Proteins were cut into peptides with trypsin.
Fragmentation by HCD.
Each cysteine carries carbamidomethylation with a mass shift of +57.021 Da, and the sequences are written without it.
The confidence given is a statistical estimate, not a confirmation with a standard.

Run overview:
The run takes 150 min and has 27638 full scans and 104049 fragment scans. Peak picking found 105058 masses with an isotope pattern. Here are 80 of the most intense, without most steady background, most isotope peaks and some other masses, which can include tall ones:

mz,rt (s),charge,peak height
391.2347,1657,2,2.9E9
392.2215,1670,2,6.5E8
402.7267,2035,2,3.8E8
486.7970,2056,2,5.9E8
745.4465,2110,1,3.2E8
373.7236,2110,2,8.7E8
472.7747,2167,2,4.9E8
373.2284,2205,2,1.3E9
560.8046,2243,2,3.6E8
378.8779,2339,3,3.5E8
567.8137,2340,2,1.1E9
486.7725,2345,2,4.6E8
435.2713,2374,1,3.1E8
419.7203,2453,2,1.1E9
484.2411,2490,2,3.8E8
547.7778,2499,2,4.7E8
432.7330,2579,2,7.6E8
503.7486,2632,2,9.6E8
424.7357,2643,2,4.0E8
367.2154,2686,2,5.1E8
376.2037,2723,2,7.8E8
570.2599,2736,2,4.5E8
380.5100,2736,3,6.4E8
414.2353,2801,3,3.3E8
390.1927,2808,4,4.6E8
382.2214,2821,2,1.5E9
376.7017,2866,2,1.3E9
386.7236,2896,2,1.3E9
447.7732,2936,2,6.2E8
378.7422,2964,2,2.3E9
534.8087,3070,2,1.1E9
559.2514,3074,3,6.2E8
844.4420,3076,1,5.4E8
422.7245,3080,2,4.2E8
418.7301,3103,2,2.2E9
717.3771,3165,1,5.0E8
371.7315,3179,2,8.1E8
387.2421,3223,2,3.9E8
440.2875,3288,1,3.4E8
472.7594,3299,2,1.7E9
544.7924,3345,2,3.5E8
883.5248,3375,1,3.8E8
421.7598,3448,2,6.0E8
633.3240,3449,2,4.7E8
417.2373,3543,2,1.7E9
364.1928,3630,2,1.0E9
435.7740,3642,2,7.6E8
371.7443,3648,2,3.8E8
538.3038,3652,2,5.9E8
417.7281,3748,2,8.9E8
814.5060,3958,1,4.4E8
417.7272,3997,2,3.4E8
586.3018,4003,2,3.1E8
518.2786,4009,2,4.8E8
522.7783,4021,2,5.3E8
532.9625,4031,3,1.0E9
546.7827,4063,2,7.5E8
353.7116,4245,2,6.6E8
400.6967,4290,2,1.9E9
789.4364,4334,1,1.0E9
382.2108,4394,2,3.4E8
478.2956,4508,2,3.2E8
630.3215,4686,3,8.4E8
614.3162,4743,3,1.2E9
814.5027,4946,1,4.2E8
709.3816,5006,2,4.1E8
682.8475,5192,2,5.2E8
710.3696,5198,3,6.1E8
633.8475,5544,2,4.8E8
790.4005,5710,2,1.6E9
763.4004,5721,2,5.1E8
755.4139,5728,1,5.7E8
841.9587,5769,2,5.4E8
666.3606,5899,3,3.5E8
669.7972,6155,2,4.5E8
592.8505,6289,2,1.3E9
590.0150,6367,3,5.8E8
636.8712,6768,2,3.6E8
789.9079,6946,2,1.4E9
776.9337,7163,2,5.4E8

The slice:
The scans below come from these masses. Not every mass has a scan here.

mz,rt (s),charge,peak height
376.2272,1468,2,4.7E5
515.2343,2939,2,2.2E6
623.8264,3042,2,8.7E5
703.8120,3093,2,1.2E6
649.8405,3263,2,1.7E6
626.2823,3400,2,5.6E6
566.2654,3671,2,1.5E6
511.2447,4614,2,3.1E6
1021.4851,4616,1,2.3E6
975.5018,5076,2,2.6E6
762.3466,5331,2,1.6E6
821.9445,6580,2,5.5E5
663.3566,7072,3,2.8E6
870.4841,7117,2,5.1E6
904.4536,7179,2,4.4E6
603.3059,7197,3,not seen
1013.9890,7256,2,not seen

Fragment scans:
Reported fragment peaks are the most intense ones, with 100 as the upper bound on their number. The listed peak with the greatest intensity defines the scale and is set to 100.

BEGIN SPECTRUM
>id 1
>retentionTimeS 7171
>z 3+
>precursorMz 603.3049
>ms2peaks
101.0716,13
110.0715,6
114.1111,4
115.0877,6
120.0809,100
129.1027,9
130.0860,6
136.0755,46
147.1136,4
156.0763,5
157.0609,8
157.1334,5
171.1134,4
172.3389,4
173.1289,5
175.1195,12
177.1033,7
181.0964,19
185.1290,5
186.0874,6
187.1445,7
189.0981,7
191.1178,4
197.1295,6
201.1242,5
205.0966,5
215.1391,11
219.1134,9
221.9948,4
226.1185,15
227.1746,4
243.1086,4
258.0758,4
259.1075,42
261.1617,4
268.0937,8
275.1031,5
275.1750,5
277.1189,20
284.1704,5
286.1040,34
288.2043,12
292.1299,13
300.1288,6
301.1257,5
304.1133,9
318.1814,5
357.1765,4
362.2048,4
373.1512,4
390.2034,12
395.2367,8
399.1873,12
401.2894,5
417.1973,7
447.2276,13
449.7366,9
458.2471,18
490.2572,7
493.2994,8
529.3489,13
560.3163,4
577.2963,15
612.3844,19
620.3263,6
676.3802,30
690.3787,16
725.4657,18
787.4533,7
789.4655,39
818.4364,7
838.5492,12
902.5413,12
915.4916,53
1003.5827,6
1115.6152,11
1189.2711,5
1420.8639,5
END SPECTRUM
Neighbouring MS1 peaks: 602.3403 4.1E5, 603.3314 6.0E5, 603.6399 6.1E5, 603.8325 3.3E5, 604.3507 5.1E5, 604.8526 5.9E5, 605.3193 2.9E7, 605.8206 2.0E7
Assigned peaks:
120.08	Imm-F
915.49	y8
259.11	b2-H2O
277.12	b2
458.25	y8++
690.38	y6
577.30	y5
101.07	Imm-Q
447.23	b4
390.20	b3
449.74	y8-NH3++
129.10	y1-H2O
490.26	y4
818.44	y7
130.09	y1-NH3
300.13	GGGQ internal
318.18	FLG internal
275.18	y2
147.11	y1
243.11	GGQ internal
362.20	a3
Call: [+42.0106]-SFLGFGGGQPQLSSQQK
Assignment confidence: confident
Alternatives: none

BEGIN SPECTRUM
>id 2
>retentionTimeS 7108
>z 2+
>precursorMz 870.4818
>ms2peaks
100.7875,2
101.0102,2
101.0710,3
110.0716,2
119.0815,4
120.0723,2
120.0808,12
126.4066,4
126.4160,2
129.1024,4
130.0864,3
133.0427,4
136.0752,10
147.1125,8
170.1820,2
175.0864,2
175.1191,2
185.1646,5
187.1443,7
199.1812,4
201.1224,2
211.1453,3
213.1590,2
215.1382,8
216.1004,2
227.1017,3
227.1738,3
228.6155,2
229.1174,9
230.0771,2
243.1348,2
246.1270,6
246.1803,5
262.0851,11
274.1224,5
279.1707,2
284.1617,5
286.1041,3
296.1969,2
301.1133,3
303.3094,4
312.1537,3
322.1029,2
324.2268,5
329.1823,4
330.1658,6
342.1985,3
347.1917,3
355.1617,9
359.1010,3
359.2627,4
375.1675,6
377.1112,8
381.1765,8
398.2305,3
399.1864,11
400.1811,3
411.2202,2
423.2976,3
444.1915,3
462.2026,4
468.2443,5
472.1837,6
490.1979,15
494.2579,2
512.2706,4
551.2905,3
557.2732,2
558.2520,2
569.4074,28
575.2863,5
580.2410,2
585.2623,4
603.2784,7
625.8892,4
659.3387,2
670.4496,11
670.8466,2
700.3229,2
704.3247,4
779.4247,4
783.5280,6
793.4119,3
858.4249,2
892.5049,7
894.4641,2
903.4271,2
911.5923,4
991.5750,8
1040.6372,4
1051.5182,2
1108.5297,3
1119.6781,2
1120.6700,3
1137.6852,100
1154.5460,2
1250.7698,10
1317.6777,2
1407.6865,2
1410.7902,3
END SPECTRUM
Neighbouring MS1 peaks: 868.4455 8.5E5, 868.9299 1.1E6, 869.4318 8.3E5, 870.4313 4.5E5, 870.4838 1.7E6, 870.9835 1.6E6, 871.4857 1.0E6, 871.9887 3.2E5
Assigned peaks:
1137.69	y10
569.41	y5
490.20	b4
262.09	TC internal
670.45	y6
1250.77	y11
355.16	PEQ internal
229.12	b2
377.11	DTC internal
215.14	LT internal
147.11	y1
603.28	b5
187.14	LT-CO internal
375.17	TCL internal
783.53	y7
330.17	b3
472.18	b4-H2O
246.13	CL-CO internal
575.29	a5
274.12	CL internal
246.18	y2
185.16	LV-CO internal
468.24	LPEQ internal
324.23	PLL internal
911.59	y8
625.89	y11++
462.20	a4
359.26	y3
129.10	y1-H2O
133.04	Imm-C(cam)
585.26	b5-H2O
1040.64	y9
199.18	LL-CO internal
101.07	Imm-Q
227.10	PE internal
227.17	LL internal
312.15	b3-H2O
1410.79	y12
211.15	LP internal
423.30	PLLV internal
1120.67	y10-NH3
130.09	y1-NH3
359.10	DTC-H2O internal
213.16	LV internal
1119.68	y10-H2O
201.12	a2
1154.55	b10-NH3
700.32	b6
Call: LDTCLPEQLTPLLVK
Assignment confidence: confident
Alternatives: none

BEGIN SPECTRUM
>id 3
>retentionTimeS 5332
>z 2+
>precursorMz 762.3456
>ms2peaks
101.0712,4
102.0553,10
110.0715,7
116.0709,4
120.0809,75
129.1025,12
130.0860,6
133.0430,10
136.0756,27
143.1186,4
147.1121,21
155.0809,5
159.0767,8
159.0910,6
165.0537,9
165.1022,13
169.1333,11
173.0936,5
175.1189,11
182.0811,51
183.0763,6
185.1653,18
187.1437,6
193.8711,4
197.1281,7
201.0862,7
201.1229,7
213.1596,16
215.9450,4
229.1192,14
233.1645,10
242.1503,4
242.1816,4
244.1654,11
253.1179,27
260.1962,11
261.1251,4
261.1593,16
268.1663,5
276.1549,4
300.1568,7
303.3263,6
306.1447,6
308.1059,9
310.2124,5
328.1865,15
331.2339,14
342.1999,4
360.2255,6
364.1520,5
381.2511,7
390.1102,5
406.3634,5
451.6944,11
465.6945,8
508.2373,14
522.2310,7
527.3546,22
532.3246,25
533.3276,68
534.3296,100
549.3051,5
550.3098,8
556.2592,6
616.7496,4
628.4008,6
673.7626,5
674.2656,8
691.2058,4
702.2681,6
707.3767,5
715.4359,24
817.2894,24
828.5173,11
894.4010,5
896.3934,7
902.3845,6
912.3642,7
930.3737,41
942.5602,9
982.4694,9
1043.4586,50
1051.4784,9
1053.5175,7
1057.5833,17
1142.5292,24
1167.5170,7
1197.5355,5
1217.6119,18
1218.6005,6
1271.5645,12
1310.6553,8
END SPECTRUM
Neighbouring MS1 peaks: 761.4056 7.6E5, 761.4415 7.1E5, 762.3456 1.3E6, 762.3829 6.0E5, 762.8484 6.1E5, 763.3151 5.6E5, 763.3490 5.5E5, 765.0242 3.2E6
Assigned peaks:
120.08	Imm-F
182.08	y1
1043.46	b8
930.37	b7
136.08	Imm-Y
253.12	y2
1142.53	b9
817.29	b6
1271.56	b10
102.06	Imm-E
133.04	Imm-C(cam)
308.11	b2
465.69	b7++
674.27	a5
110.07	Imm-H
522.23	b8++
912.36	b7-H2O
300.16	VEA internal
702.27	b5
902.38	a7
364.15	y3-H2O
342.20	DIL internal
101.07	Imm-Q
Call: FCQEHDILVEAY
Assignment confidence: confident
Alternatives: none

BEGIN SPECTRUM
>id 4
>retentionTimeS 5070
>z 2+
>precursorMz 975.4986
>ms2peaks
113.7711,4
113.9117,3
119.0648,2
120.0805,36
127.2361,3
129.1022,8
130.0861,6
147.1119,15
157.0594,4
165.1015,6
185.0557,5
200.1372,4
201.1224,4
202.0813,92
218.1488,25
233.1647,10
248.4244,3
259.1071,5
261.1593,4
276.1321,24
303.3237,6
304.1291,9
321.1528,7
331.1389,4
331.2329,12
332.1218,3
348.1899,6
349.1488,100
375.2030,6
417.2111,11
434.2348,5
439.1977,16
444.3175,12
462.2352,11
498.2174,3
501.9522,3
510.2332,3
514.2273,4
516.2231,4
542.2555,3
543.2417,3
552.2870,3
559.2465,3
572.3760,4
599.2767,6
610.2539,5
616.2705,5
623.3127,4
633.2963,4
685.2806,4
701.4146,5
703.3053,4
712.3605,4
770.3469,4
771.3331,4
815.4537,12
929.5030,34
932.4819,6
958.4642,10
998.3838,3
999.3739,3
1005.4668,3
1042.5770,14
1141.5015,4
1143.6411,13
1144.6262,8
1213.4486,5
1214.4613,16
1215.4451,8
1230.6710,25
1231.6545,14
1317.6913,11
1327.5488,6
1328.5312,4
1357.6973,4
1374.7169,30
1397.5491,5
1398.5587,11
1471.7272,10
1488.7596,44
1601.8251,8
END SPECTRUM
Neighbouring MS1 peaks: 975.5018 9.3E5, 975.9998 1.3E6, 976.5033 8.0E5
Assigned peaks:
349.15	b3
202.08	b2
1488.76	y14
120.08	Imm-F
929.50	y8
1374.72	y13
1230.67	y11
218.15	y2
147.11	y1
1042.58	y9
1143.64	y10
331.23	y3
444.32	y4
815.45	y7
1317.69	y12
462.24	b4
1471.73	y14-NH3
233.16	FI-CO internal
129.10	y1-H2O
1601.83	y15
321.15	a3
130.09	y1-NH3
375.20	NFI internal
434.23	a4
616.27	b6-NH3
701.41	y6
185.06	b2-NH3
1357.70	y13-NH3
261.16	FI internal
633.30	b6
201.12	y2-NH3
703.31	b7-NH3
572.38	y5
331.14	b3-H2O
200.14	y2-H2O
332.12	b3-NH3
559.25	b5-NH3
Call: SNFINGSSTINNEQLIAK
Assignment confidence: confident
Alternatives: none

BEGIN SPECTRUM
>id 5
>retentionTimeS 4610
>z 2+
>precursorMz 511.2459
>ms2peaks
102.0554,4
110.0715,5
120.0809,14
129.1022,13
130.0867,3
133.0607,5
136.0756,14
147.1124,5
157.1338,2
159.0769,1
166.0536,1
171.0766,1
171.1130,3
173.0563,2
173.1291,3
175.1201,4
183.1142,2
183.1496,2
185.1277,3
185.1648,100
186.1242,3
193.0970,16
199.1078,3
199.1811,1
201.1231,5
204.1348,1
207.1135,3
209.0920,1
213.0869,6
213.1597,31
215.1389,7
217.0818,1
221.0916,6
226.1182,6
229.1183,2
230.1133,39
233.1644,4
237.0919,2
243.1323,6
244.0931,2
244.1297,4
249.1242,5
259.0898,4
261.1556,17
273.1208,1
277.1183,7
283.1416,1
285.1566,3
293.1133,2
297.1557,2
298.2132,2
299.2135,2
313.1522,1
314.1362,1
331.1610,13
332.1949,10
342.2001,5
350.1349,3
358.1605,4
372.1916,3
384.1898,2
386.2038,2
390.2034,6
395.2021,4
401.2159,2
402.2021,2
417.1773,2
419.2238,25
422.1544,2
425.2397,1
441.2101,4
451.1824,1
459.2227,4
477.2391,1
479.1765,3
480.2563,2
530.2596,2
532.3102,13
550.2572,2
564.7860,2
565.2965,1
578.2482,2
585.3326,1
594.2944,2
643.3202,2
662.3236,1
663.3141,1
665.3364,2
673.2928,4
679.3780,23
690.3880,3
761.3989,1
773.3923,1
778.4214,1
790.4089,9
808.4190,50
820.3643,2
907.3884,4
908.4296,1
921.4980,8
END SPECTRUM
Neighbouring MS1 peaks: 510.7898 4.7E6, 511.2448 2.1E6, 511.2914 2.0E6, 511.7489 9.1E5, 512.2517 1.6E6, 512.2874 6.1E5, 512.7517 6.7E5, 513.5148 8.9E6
Assigned peaks:
230.11	y2
193.10	a2
136.08	Imm-Y
331.16	y3
213.09	y2-NH3
221.09	b2
133.06	y1
102.06	Imm-E
479.18	b4
350.13	b3
578.25	b5
451.18	a4
314.14	y3-NH3
313.15	y3-H2O
Call: GYEEVITPN
Assignment confidence: confident
Alternatives: none

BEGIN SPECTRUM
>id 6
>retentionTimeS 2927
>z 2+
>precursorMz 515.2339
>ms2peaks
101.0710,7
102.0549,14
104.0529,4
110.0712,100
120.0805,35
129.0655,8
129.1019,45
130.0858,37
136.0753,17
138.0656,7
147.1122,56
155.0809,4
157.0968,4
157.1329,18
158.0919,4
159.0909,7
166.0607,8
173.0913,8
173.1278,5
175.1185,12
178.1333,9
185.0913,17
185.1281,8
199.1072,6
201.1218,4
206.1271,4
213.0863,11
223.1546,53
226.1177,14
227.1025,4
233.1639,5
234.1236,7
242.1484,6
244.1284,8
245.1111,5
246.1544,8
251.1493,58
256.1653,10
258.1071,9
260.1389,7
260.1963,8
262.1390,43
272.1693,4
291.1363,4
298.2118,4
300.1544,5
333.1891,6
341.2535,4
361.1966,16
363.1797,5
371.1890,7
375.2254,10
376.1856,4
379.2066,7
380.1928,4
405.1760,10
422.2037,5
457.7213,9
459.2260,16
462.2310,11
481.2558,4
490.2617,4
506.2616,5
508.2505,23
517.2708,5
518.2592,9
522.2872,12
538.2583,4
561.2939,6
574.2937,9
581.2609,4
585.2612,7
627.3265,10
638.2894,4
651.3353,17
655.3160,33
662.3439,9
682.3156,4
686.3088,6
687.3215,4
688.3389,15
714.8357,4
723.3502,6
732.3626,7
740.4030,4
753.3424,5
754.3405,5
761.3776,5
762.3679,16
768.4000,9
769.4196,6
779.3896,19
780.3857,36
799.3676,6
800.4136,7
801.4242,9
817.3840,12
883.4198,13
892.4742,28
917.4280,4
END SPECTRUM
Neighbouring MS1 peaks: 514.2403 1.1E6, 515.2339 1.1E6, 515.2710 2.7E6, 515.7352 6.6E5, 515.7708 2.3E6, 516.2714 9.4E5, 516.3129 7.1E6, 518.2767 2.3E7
Assigned peaks:
147.11	y1
129.10	y1-H2O
130.09	y1-NH3
185.09	a2
688.34	y6
102.05	Imm-E
817.38	y7
213.09	b2
457.72	y8++
574.29	y5
159.09	Imm-W
799.37	y7-H2O
333.19	y2
517.27	y4
Call: DPENGPSWK
Assignment confidence: confident
Alternatives: none
Further peaks fit a co-eluting peptide: HLQEFIDK (2+), giving b2 251.15, y2 262.14, y3 375.23, b3 379.21, b4 508.25, y4 522.29, y5 651.34, b5 655.32, b6 768.40, y6 779.39, y7 892.47

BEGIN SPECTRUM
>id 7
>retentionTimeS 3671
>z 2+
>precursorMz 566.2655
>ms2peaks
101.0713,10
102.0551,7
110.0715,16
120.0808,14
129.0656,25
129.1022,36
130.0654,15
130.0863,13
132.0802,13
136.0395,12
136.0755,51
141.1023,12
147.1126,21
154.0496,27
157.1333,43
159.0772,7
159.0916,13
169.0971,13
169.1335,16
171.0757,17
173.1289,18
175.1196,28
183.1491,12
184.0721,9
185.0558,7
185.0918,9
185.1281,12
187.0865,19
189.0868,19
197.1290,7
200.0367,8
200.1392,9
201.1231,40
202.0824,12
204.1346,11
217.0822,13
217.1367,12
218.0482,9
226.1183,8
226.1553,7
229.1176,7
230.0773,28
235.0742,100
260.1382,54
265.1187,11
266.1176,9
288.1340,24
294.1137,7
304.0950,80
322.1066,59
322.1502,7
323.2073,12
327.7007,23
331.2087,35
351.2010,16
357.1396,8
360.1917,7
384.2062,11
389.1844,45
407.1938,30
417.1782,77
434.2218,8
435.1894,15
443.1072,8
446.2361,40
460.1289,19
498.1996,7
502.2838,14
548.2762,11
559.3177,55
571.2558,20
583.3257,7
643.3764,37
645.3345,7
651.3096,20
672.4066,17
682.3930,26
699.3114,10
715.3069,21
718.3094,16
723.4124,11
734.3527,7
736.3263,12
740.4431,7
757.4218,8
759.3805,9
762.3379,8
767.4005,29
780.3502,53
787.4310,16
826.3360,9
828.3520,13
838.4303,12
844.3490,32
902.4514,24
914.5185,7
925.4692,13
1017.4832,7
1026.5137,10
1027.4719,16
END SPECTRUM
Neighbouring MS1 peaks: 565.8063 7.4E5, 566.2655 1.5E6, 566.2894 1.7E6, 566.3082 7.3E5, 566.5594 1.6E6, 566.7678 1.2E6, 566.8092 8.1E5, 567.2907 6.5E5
Assigned peaks:
559.32	y5
446.24	y4
331.21	y3
230.08	b2
175.12	y1
902.45	y8
460.13	b4
672.41	y6
787.43	y7
202.08	a2
443.11	b4-NH3
1017.48	y9
Call: NDDDIIN[+0.9840]GVR
Assignment confidence: fairly confident
Alternatives: none

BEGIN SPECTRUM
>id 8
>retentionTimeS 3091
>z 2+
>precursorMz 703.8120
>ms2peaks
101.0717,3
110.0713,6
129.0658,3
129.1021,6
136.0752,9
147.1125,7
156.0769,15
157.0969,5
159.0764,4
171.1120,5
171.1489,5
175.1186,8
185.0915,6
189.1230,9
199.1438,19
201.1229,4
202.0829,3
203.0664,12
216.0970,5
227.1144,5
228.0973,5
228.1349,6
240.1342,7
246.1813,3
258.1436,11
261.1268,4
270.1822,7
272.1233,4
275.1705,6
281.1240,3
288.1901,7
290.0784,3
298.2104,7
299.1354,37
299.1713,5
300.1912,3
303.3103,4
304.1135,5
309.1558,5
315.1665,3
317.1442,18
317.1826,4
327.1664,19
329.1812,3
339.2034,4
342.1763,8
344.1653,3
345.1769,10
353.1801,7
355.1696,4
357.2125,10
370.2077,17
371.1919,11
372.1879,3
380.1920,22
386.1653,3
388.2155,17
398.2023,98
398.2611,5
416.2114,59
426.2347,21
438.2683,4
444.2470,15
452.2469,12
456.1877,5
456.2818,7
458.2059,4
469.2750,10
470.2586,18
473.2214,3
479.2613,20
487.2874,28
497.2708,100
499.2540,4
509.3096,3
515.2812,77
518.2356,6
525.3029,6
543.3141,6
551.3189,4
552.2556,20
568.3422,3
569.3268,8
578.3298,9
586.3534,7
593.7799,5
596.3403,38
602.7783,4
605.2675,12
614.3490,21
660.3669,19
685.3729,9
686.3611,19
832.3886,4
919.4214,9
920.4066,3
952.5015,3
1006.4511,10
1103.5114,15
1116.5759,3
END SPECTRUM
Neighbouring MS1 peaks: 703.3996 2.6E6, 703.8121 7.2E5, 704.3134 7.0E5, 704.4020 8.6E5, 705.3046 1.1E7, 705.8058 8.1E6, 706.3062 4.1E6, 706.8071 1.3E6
Assigned peaks:
552.26	y10++
156.08	y1
1103.51	y10
605.27	y5
203.07	b2
1006.45	y9
919.42	y8
136.08	Imm-Y
110.07	Imm-H
518.24	y4
227.11	y2
304.11	b3
593.78	y11-H2O++
602.78	y11++
832.39	y7
355.17	y3
101.07	Imm-Q
Call: SDTPSSNLSYQAH
Assignment confidence: fairly confident
Alternatives: none

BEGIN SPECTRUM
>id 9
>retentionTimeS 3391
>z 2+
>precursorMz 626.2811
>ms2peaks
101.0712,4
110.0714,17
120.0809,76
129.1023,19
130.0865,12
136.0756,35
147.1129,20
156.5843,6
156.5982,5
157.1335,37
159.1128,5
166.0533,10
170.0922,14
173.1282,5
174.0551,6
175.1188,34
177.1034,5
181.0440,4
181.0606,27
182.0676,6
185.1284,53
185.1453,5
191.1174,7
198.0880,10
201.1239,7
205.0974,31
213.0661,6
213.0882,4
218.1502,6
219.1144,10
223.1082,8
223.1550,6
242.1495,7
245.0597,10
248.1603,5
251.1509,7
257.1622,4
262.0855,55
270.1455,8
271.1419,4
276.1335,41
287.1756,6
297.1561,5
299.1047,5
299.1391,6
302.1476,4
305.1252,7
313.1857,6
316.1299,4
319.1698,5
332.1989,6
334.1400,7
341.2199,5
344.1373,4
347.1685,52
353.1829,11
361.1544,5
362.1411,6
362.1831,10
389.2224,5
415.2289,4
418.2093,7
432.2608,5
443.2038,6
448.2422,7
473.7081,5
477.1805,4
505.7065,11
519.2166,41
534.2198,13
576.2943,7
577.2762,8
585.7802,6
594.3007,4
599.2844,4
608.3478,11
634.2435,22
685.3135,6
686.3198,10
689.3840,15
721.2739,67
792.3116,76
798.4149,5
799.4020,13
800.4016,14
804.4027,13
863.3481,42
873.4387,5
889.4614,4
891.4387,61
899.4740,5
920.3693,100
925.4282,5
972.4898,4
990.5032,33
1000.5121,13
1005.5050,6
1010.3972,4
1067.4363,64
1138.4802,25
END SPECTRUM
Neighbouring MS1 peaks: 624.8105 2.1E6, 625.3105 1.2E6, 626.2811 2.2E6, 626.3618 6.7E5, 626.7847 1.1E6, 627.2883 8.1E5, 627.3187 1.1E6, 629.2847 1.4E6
Assigned peaks:
920.37	y10
120.08	Imm-F
792.31	y8
721.27	y7
1067.44	y11
185.13	b2
347.17	y3
863.35	y9
519.22	y5
276.13	AFG internal
157.13	a2
175.12	y1
205.10	FG internal
1138.48	y12
634.24	y6
534.22	y11++
219.11	AF internal
191.12	AF-CO internal
332.20	b3
177.10	FG-CO internal
389.22	b4
Call: IAFGAASDGDGDR
Assignment confidence: confident
Alternatives: none

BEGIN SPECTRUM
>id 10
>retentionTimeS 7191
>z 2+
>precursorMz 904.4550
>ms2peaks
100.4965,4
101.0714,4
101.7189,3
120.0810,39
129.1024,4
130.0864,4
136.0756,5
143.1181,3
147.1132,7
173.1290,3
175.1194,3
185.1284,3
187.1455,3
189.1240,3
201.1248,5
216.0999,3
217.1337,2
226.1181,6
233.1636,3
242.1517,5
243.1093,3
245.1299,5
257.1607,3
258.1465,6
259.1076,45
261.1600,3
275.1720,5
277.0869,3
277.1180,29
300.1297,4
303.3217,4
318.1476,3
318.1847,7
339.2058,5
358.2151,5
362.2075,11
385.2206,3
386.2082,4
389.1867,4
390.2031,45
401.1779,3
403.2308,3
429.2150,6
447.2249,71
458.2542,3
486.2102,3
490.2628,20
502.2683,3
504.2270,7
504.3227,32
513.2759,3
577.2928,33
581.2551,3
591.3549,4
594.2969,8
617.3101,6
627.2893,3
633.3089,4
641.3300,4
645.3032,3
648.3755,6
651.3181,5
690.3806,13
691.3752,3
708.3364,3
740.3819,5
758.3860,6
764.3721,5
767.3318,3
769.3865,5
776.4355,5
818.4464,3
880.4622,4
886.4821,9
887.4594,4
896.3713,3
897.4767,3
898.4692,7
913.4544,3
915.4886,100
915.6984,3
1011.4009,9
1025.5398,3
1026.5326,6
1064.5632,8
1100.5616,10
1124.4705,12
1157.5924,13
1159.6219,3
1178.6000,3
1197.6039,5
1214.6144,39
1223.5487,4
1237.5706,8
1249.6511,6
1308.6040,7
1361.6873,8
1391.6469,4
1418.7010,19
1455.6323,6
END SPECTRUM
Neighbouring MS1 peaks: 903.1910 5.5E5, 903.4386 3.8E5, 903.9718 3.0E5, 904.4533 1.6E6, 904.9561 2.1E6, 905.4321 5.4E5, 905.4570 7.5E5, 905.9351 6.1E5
Same neutral mass as scan 1, in a different charge state and at about the same time. Shared peaks include scan 1's y1, y2, y4, y5, y6, y7, y8 and y8++.
Assigned peaks:
915.49	y8
447.22	b4
390.20	b3
259.11	b2-H2O
1214.61	y12
120.08	Imm-F
577.29	y5
277.12	b2
490.26	y4
1418.70	y14
690.38	y6
1157.59	y11
362.21	a3
1100.56	y10
1361.69	y13
594.30	b5
147.11	y1
318.18	FLG internal
898.47	y8-NH3
226.12	QP internal
258.15	y2-NH3
429.22	b4-H2O
1026.53	y9-NH3
1197.60	y12-NH3
651.32	b6
242.15	QL internal
201.12	LS internal
275.17	y2
339.21	PQL internal
300.13	GGGQ internal
129.10	y1-H2O
101.07	Imm-Q
386.21	y3-NH3
641.33	PQLSSQ internal
130.09	y1-NH3
633.31	b6-H2O
173.13	LS-CO internal
233.16	FL-CO internal
1025.54	y9-H2O
513.28	y9-H2O++
261.16	FL internal
257.16	y2-H2O
708.34	b7
243.11	GGQ internal
385.22	y3-H2O
897.48	y8-H2O
818.45	y7
403.23	y3
216.10	SQ internal
458.25	y8++
Call: [+42.0106]-SFLGFGGGQPQLSSQQK
Assignment confidence: confident
Alternatives: none

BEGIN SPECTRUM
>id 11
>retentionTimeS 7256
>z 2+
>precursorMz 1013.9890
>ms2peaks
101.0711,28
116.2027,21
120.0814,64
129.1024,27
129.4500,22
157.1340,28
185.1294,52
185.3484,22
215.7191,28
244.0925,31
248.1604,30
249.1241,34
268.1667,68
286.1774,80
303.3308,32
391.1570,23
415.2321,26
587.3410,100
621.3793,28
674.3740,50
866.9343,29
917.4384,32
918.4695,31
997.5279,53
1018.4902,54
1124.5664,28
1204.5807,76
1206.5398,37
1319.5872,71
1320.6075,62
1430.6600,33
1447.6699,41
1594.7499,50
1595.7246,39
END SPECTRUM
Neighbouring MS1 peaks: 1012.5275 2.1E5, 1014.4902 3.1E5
Assigned peaks:
587.34	y5
286.18	b3
1204.58	y10
1319.59	y11
268.17	b3-H2O
120.08	Imm-F
1018.49	y9
185.13	b2
1594.75	y13
674.37	y6
1447.67	y12
1206.54	b10-H2O
249.12	TF internal
1430.66	y12-NH3
244.09	QD internal
248.16	y2
157.13	a2
101.07	Imm-Q
129.10	y1-H2O
415.23	b4-H2O
Call: ALTFFQDWTNESPELTK
Assignment confidence: confident
Alternatives: none

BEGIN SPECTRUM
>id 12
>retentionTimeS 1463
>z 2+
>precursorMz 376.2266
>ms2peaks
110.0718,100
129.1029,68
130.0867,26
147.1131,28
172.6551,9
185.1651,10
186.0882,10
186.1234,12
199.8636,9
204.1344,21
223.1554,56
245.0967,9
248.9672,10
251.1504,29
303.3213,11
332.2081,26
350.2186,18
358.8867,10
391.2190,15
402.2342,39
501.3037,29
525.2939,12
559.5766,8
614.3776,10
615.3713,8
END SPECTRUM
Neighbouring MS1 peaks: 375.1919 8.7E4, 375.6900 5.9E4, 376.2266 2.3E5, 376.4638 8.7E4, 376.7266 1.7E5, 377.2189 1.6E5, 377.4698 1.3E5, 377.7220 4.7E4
Assigned peaks:
110.07	Imm-H
129.10	y1-H2O
223.16	a2
402.23	y4
501.30	y5
251.15	b2
147.11	y1
130.09	y1-NH3
332.21	b3-H2O
204.13	y2
350.22	b3
186.12	y2-H2O
Call: HIVPTGK
Assignment confidence: confident
Alternatives: none

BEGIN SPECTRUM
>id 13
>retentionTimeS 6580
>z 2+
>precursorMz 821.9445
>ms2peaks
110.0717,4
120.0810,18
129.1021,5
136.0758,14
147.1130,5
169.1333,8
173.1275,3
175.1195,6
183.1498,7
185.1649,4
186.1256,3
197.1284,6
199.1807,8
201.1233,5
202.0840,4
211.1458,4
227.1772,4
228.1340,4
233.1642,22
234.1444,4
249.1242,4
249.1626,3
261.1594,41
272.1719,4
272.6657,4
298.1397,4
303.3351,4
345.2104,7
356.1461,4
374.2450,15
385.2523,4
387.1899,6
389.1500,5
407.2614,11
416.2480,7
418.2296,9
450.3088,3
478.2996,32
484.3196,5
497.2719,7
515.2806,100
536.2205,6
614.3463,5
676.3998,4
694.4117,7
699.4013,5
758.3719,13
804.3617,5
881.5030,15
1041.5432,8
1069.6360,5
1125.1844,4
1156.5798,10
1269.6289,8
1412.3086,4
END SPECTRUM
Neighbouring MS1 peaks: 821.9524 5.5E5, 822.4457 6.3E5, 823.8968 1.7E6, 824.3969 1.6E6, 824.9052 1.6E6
Assigned peaks:
515.28	y5
261.16	b2
233.16	a2
120.08	Imm-F
374.25	b3
881.50	y9
407.26	IVPP internal
1156.58	y11
418.23	y4
1041.54	y10
199.18	LI-CO internal
169.13	VP-CO internal
1269.63	y12
497.27	y5-H2O
197.13	VP internal
614.35	y6
129.10	y1-H2O
389.15	IDC internal
147.11	y1
227.18	LI internal
234.14	y2
Call: IFLIDCPGIVPPSSK
Assignment confidence: confident
Alternatives: none

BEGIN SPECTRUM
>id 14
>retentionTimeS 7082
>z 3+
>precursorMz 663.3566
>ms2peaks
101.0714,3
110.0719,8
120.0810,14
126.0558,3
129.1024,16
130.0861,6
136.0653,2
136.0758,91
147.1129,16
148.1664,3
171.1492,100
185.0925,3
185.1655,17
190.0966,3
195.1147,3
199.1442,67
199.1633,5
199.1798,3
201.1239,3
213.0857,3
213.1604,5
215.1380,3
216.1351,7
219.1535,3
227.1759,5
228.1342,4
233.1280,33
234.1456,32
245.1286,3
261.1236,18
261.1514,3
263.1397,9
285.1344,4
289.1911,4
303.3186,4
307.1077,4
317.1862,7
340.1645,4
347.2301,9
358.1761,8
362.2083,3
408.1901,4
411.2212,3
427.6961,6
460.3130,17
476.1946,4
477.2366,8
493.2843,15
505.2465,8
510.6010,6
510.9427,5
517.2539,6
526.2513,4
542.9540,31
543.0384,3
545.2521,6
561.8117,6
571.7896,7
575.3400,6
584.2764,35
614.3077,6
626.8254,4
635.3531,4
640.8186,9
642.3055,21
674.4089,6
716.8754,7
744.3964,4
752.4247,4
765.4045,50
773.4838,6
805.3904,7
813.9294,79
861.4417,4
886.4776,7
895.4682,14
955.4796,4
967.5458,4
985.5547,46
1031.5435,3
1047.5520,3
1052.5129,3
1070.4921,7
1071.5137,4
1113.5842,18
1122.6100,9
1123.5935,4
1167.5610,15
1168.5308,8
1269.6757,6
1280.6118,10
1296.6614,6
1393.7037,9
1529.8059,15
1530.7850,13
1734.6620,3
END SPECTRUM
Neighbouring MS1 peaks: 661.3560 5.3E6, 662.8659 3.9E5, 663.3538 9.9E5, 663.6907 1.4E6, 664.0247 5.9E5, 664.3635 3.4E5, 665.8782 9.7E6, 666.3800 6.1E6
Assigned peaks:
171.15	a2
136.08	Imm-Y
813.93	y14++
199.14	b2
765.40	y13++
985.55	y9
233.13	YP-CO internal
234.15	y2
542.95	y14+++
642.31	PPYFH internal
261.12	YP internal
460.31	y4
147.11	y1
129.10	y1-H2O
493.28	y9++
1529.81	y13
895.47	y15++
120.08	Imm-F
263.14	VY internal
1122.61	y10
347.23	y3
505.25	PPYF internal
358.18	YPP internal
110.07	Imm-H
716.88	y12++
216.14	y2-H2O
674.41	y6
773.48	y7
1269.68	y11
130.09	y1-NH3
1296.66	b11-H2O
545.25	PYFH internal
561.81	y10++
575.34	y5
227.18	LL internal
526.25	PDVVD internal
285.13	FH internal
967.55	y9-H2O
408.19	PYF internal
635.35	y11++
626.83	y11-NH3++
411.22	PDVV internal
199.18	LL-CO internal
362.21	b3
195.11	PP internal
213.09	PD internal
201.12	LS internal
185.09	PD-CO internal
Call: VVYPPYFHPDVVDLLSK
Assignment confidence: confident
Alternatives: none

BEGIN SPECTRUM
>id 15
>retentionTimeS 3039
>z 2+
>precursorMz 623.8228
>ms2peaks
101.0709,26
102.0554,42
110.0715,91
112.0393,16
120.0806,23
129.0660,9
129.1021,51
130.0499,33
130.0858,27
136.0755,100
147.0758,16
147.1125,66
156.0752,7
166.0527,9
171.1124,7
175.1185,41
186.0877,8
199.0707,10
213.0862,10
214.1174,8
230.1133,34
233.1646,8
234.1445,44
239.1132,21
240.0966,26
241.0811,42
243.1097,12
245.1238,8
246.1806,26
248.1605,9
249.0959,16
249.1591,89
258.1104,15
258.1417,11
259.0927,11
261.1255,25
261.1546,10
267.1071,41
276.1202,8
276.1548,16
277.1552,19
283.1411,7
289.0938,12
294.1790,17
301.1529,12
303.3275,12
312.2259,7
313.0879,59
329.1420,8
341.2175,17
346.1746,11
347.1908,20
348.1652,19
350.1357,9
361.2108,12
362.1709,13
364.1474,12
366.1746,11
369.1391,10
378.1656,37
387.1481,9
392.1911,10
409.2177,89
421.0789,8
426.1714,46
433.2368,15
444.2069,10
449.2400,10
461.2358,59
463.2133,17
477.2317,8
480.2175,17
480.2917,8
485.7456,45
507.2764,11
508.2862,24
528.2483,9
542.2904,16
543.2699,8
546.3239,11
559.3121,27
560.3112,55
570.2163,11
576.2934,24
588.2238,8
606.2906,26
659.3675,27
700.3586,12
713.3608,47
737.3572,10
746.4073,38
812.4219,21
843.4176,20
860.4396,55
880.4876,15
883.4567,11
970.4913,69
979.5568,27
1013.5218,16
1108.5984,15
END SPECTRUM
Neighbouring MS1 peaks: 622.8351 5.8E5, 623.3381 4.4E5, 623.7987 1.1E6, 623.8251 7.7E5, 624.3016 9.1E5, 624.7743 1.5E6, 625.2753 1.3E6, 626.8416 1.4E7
Assigned peaks:
136.08	Imm-Y
110.07	Imm-H
249.16	a2
970.49	y9
147.11	y1
129.10	y1-H2O
713.36	y6
485.75	y9++
234.14	y2
130.09	y1-NH3
576.29	y5
812.42	y7
277.16	b2
480.22	HLND internal
463.21	y4
542.29	y10++
433.24	y8-H2O++
258.14	SAV internal
346.17	b3-H2O
883.46	y8
477.23	y9-NH3++
Call: YLSAVHLNDSK
Assignment confidence: confident
Alternatives: none

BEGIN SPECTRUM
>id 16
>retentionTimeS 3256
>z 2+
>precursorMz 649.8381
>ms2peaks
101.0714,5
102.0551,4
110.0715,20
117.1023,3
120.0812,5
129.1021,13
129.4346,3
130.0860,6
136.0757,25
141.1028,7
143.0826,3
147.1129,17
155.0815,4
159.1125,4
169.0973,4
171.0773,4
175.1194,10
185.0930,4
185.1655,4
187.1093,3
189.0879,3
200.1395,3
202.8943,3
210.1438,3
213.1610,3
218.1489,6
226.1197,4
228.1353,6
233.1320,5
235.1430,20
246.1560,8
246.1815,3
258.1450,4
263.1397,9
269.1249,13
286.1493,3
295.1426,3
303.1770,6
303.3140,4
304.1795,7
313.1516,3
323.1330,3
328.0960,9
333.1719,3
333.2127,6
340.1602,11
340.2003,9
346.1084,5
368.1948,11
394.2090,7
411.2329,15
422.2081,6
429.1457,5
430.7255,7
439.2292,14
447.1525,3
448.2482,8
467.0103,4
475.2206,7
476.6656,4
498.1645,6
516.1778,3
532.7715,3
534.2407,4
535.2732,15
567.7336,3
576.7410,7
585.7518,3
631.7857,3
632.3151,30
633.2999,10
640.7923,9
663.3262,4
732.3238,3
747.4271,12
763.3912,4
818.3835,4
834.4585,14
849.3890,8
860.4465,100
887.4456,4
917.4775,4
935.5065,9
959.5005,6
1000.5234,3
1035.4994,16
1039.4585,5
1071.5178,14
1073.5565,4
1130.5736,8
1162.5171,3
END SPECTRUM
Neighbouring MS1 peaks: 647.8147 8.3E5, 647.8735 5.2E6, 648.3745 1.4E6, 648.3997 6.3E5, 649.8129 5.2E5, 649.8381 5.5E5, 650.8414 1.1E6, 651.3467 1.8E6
Assigned peaks:
860.45	y8
1035.50	b11-H2O
411.23	a5
439.23	b5
269.12	PGN internal
368.19	PGNV internal
340.16	b4
175.12	y1
1130.57	y11
448.25	y4
246.16	y2
430.73	y8++
141.10	a2
422.21	b5-NH3
959.50	y9
1073.56	y10
226.12	b3
169.10	b2
763.39	y7
323.13	b4-NH3
Call: APGNVPLSDTTAR
Assignment confidence: confident
Alternatives: none

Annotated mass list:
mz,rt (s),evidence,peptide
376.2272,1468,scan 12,HIVPTGK
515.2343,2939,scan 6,DPENGPSWK
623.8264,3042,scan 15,YLSAVHLNDSK
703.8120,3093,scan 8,SDTPSSNLSYQAH
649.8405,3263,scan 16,APGNVPLSDTTAR
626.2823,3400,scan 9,IAFGAASDGDGDR
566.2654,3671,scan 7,NDDDIIN[+0.9840]GVR
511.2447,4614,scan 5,GYEEVITPN
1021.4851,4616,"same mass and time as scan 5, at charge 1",GYEEVITPN
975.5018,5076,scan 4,SNFINGSSTINNEQLIAK
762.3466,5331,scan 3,FCQEHDILVEAY
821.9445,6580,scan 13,IFLIDCPGIVPPSSK
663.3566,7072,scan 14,VVYPPYFHPDVVDLLSK
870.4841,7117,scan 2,LDTCLPEQLTPLLVK
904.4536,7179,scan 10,[+42.0106]-SFLGFGGGQPQLSSQQK
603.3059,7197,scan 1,[+42.0106]-SFLGFGGGQPQLSSQQK
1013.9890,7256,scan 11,ALTFFQDWTNESPELTK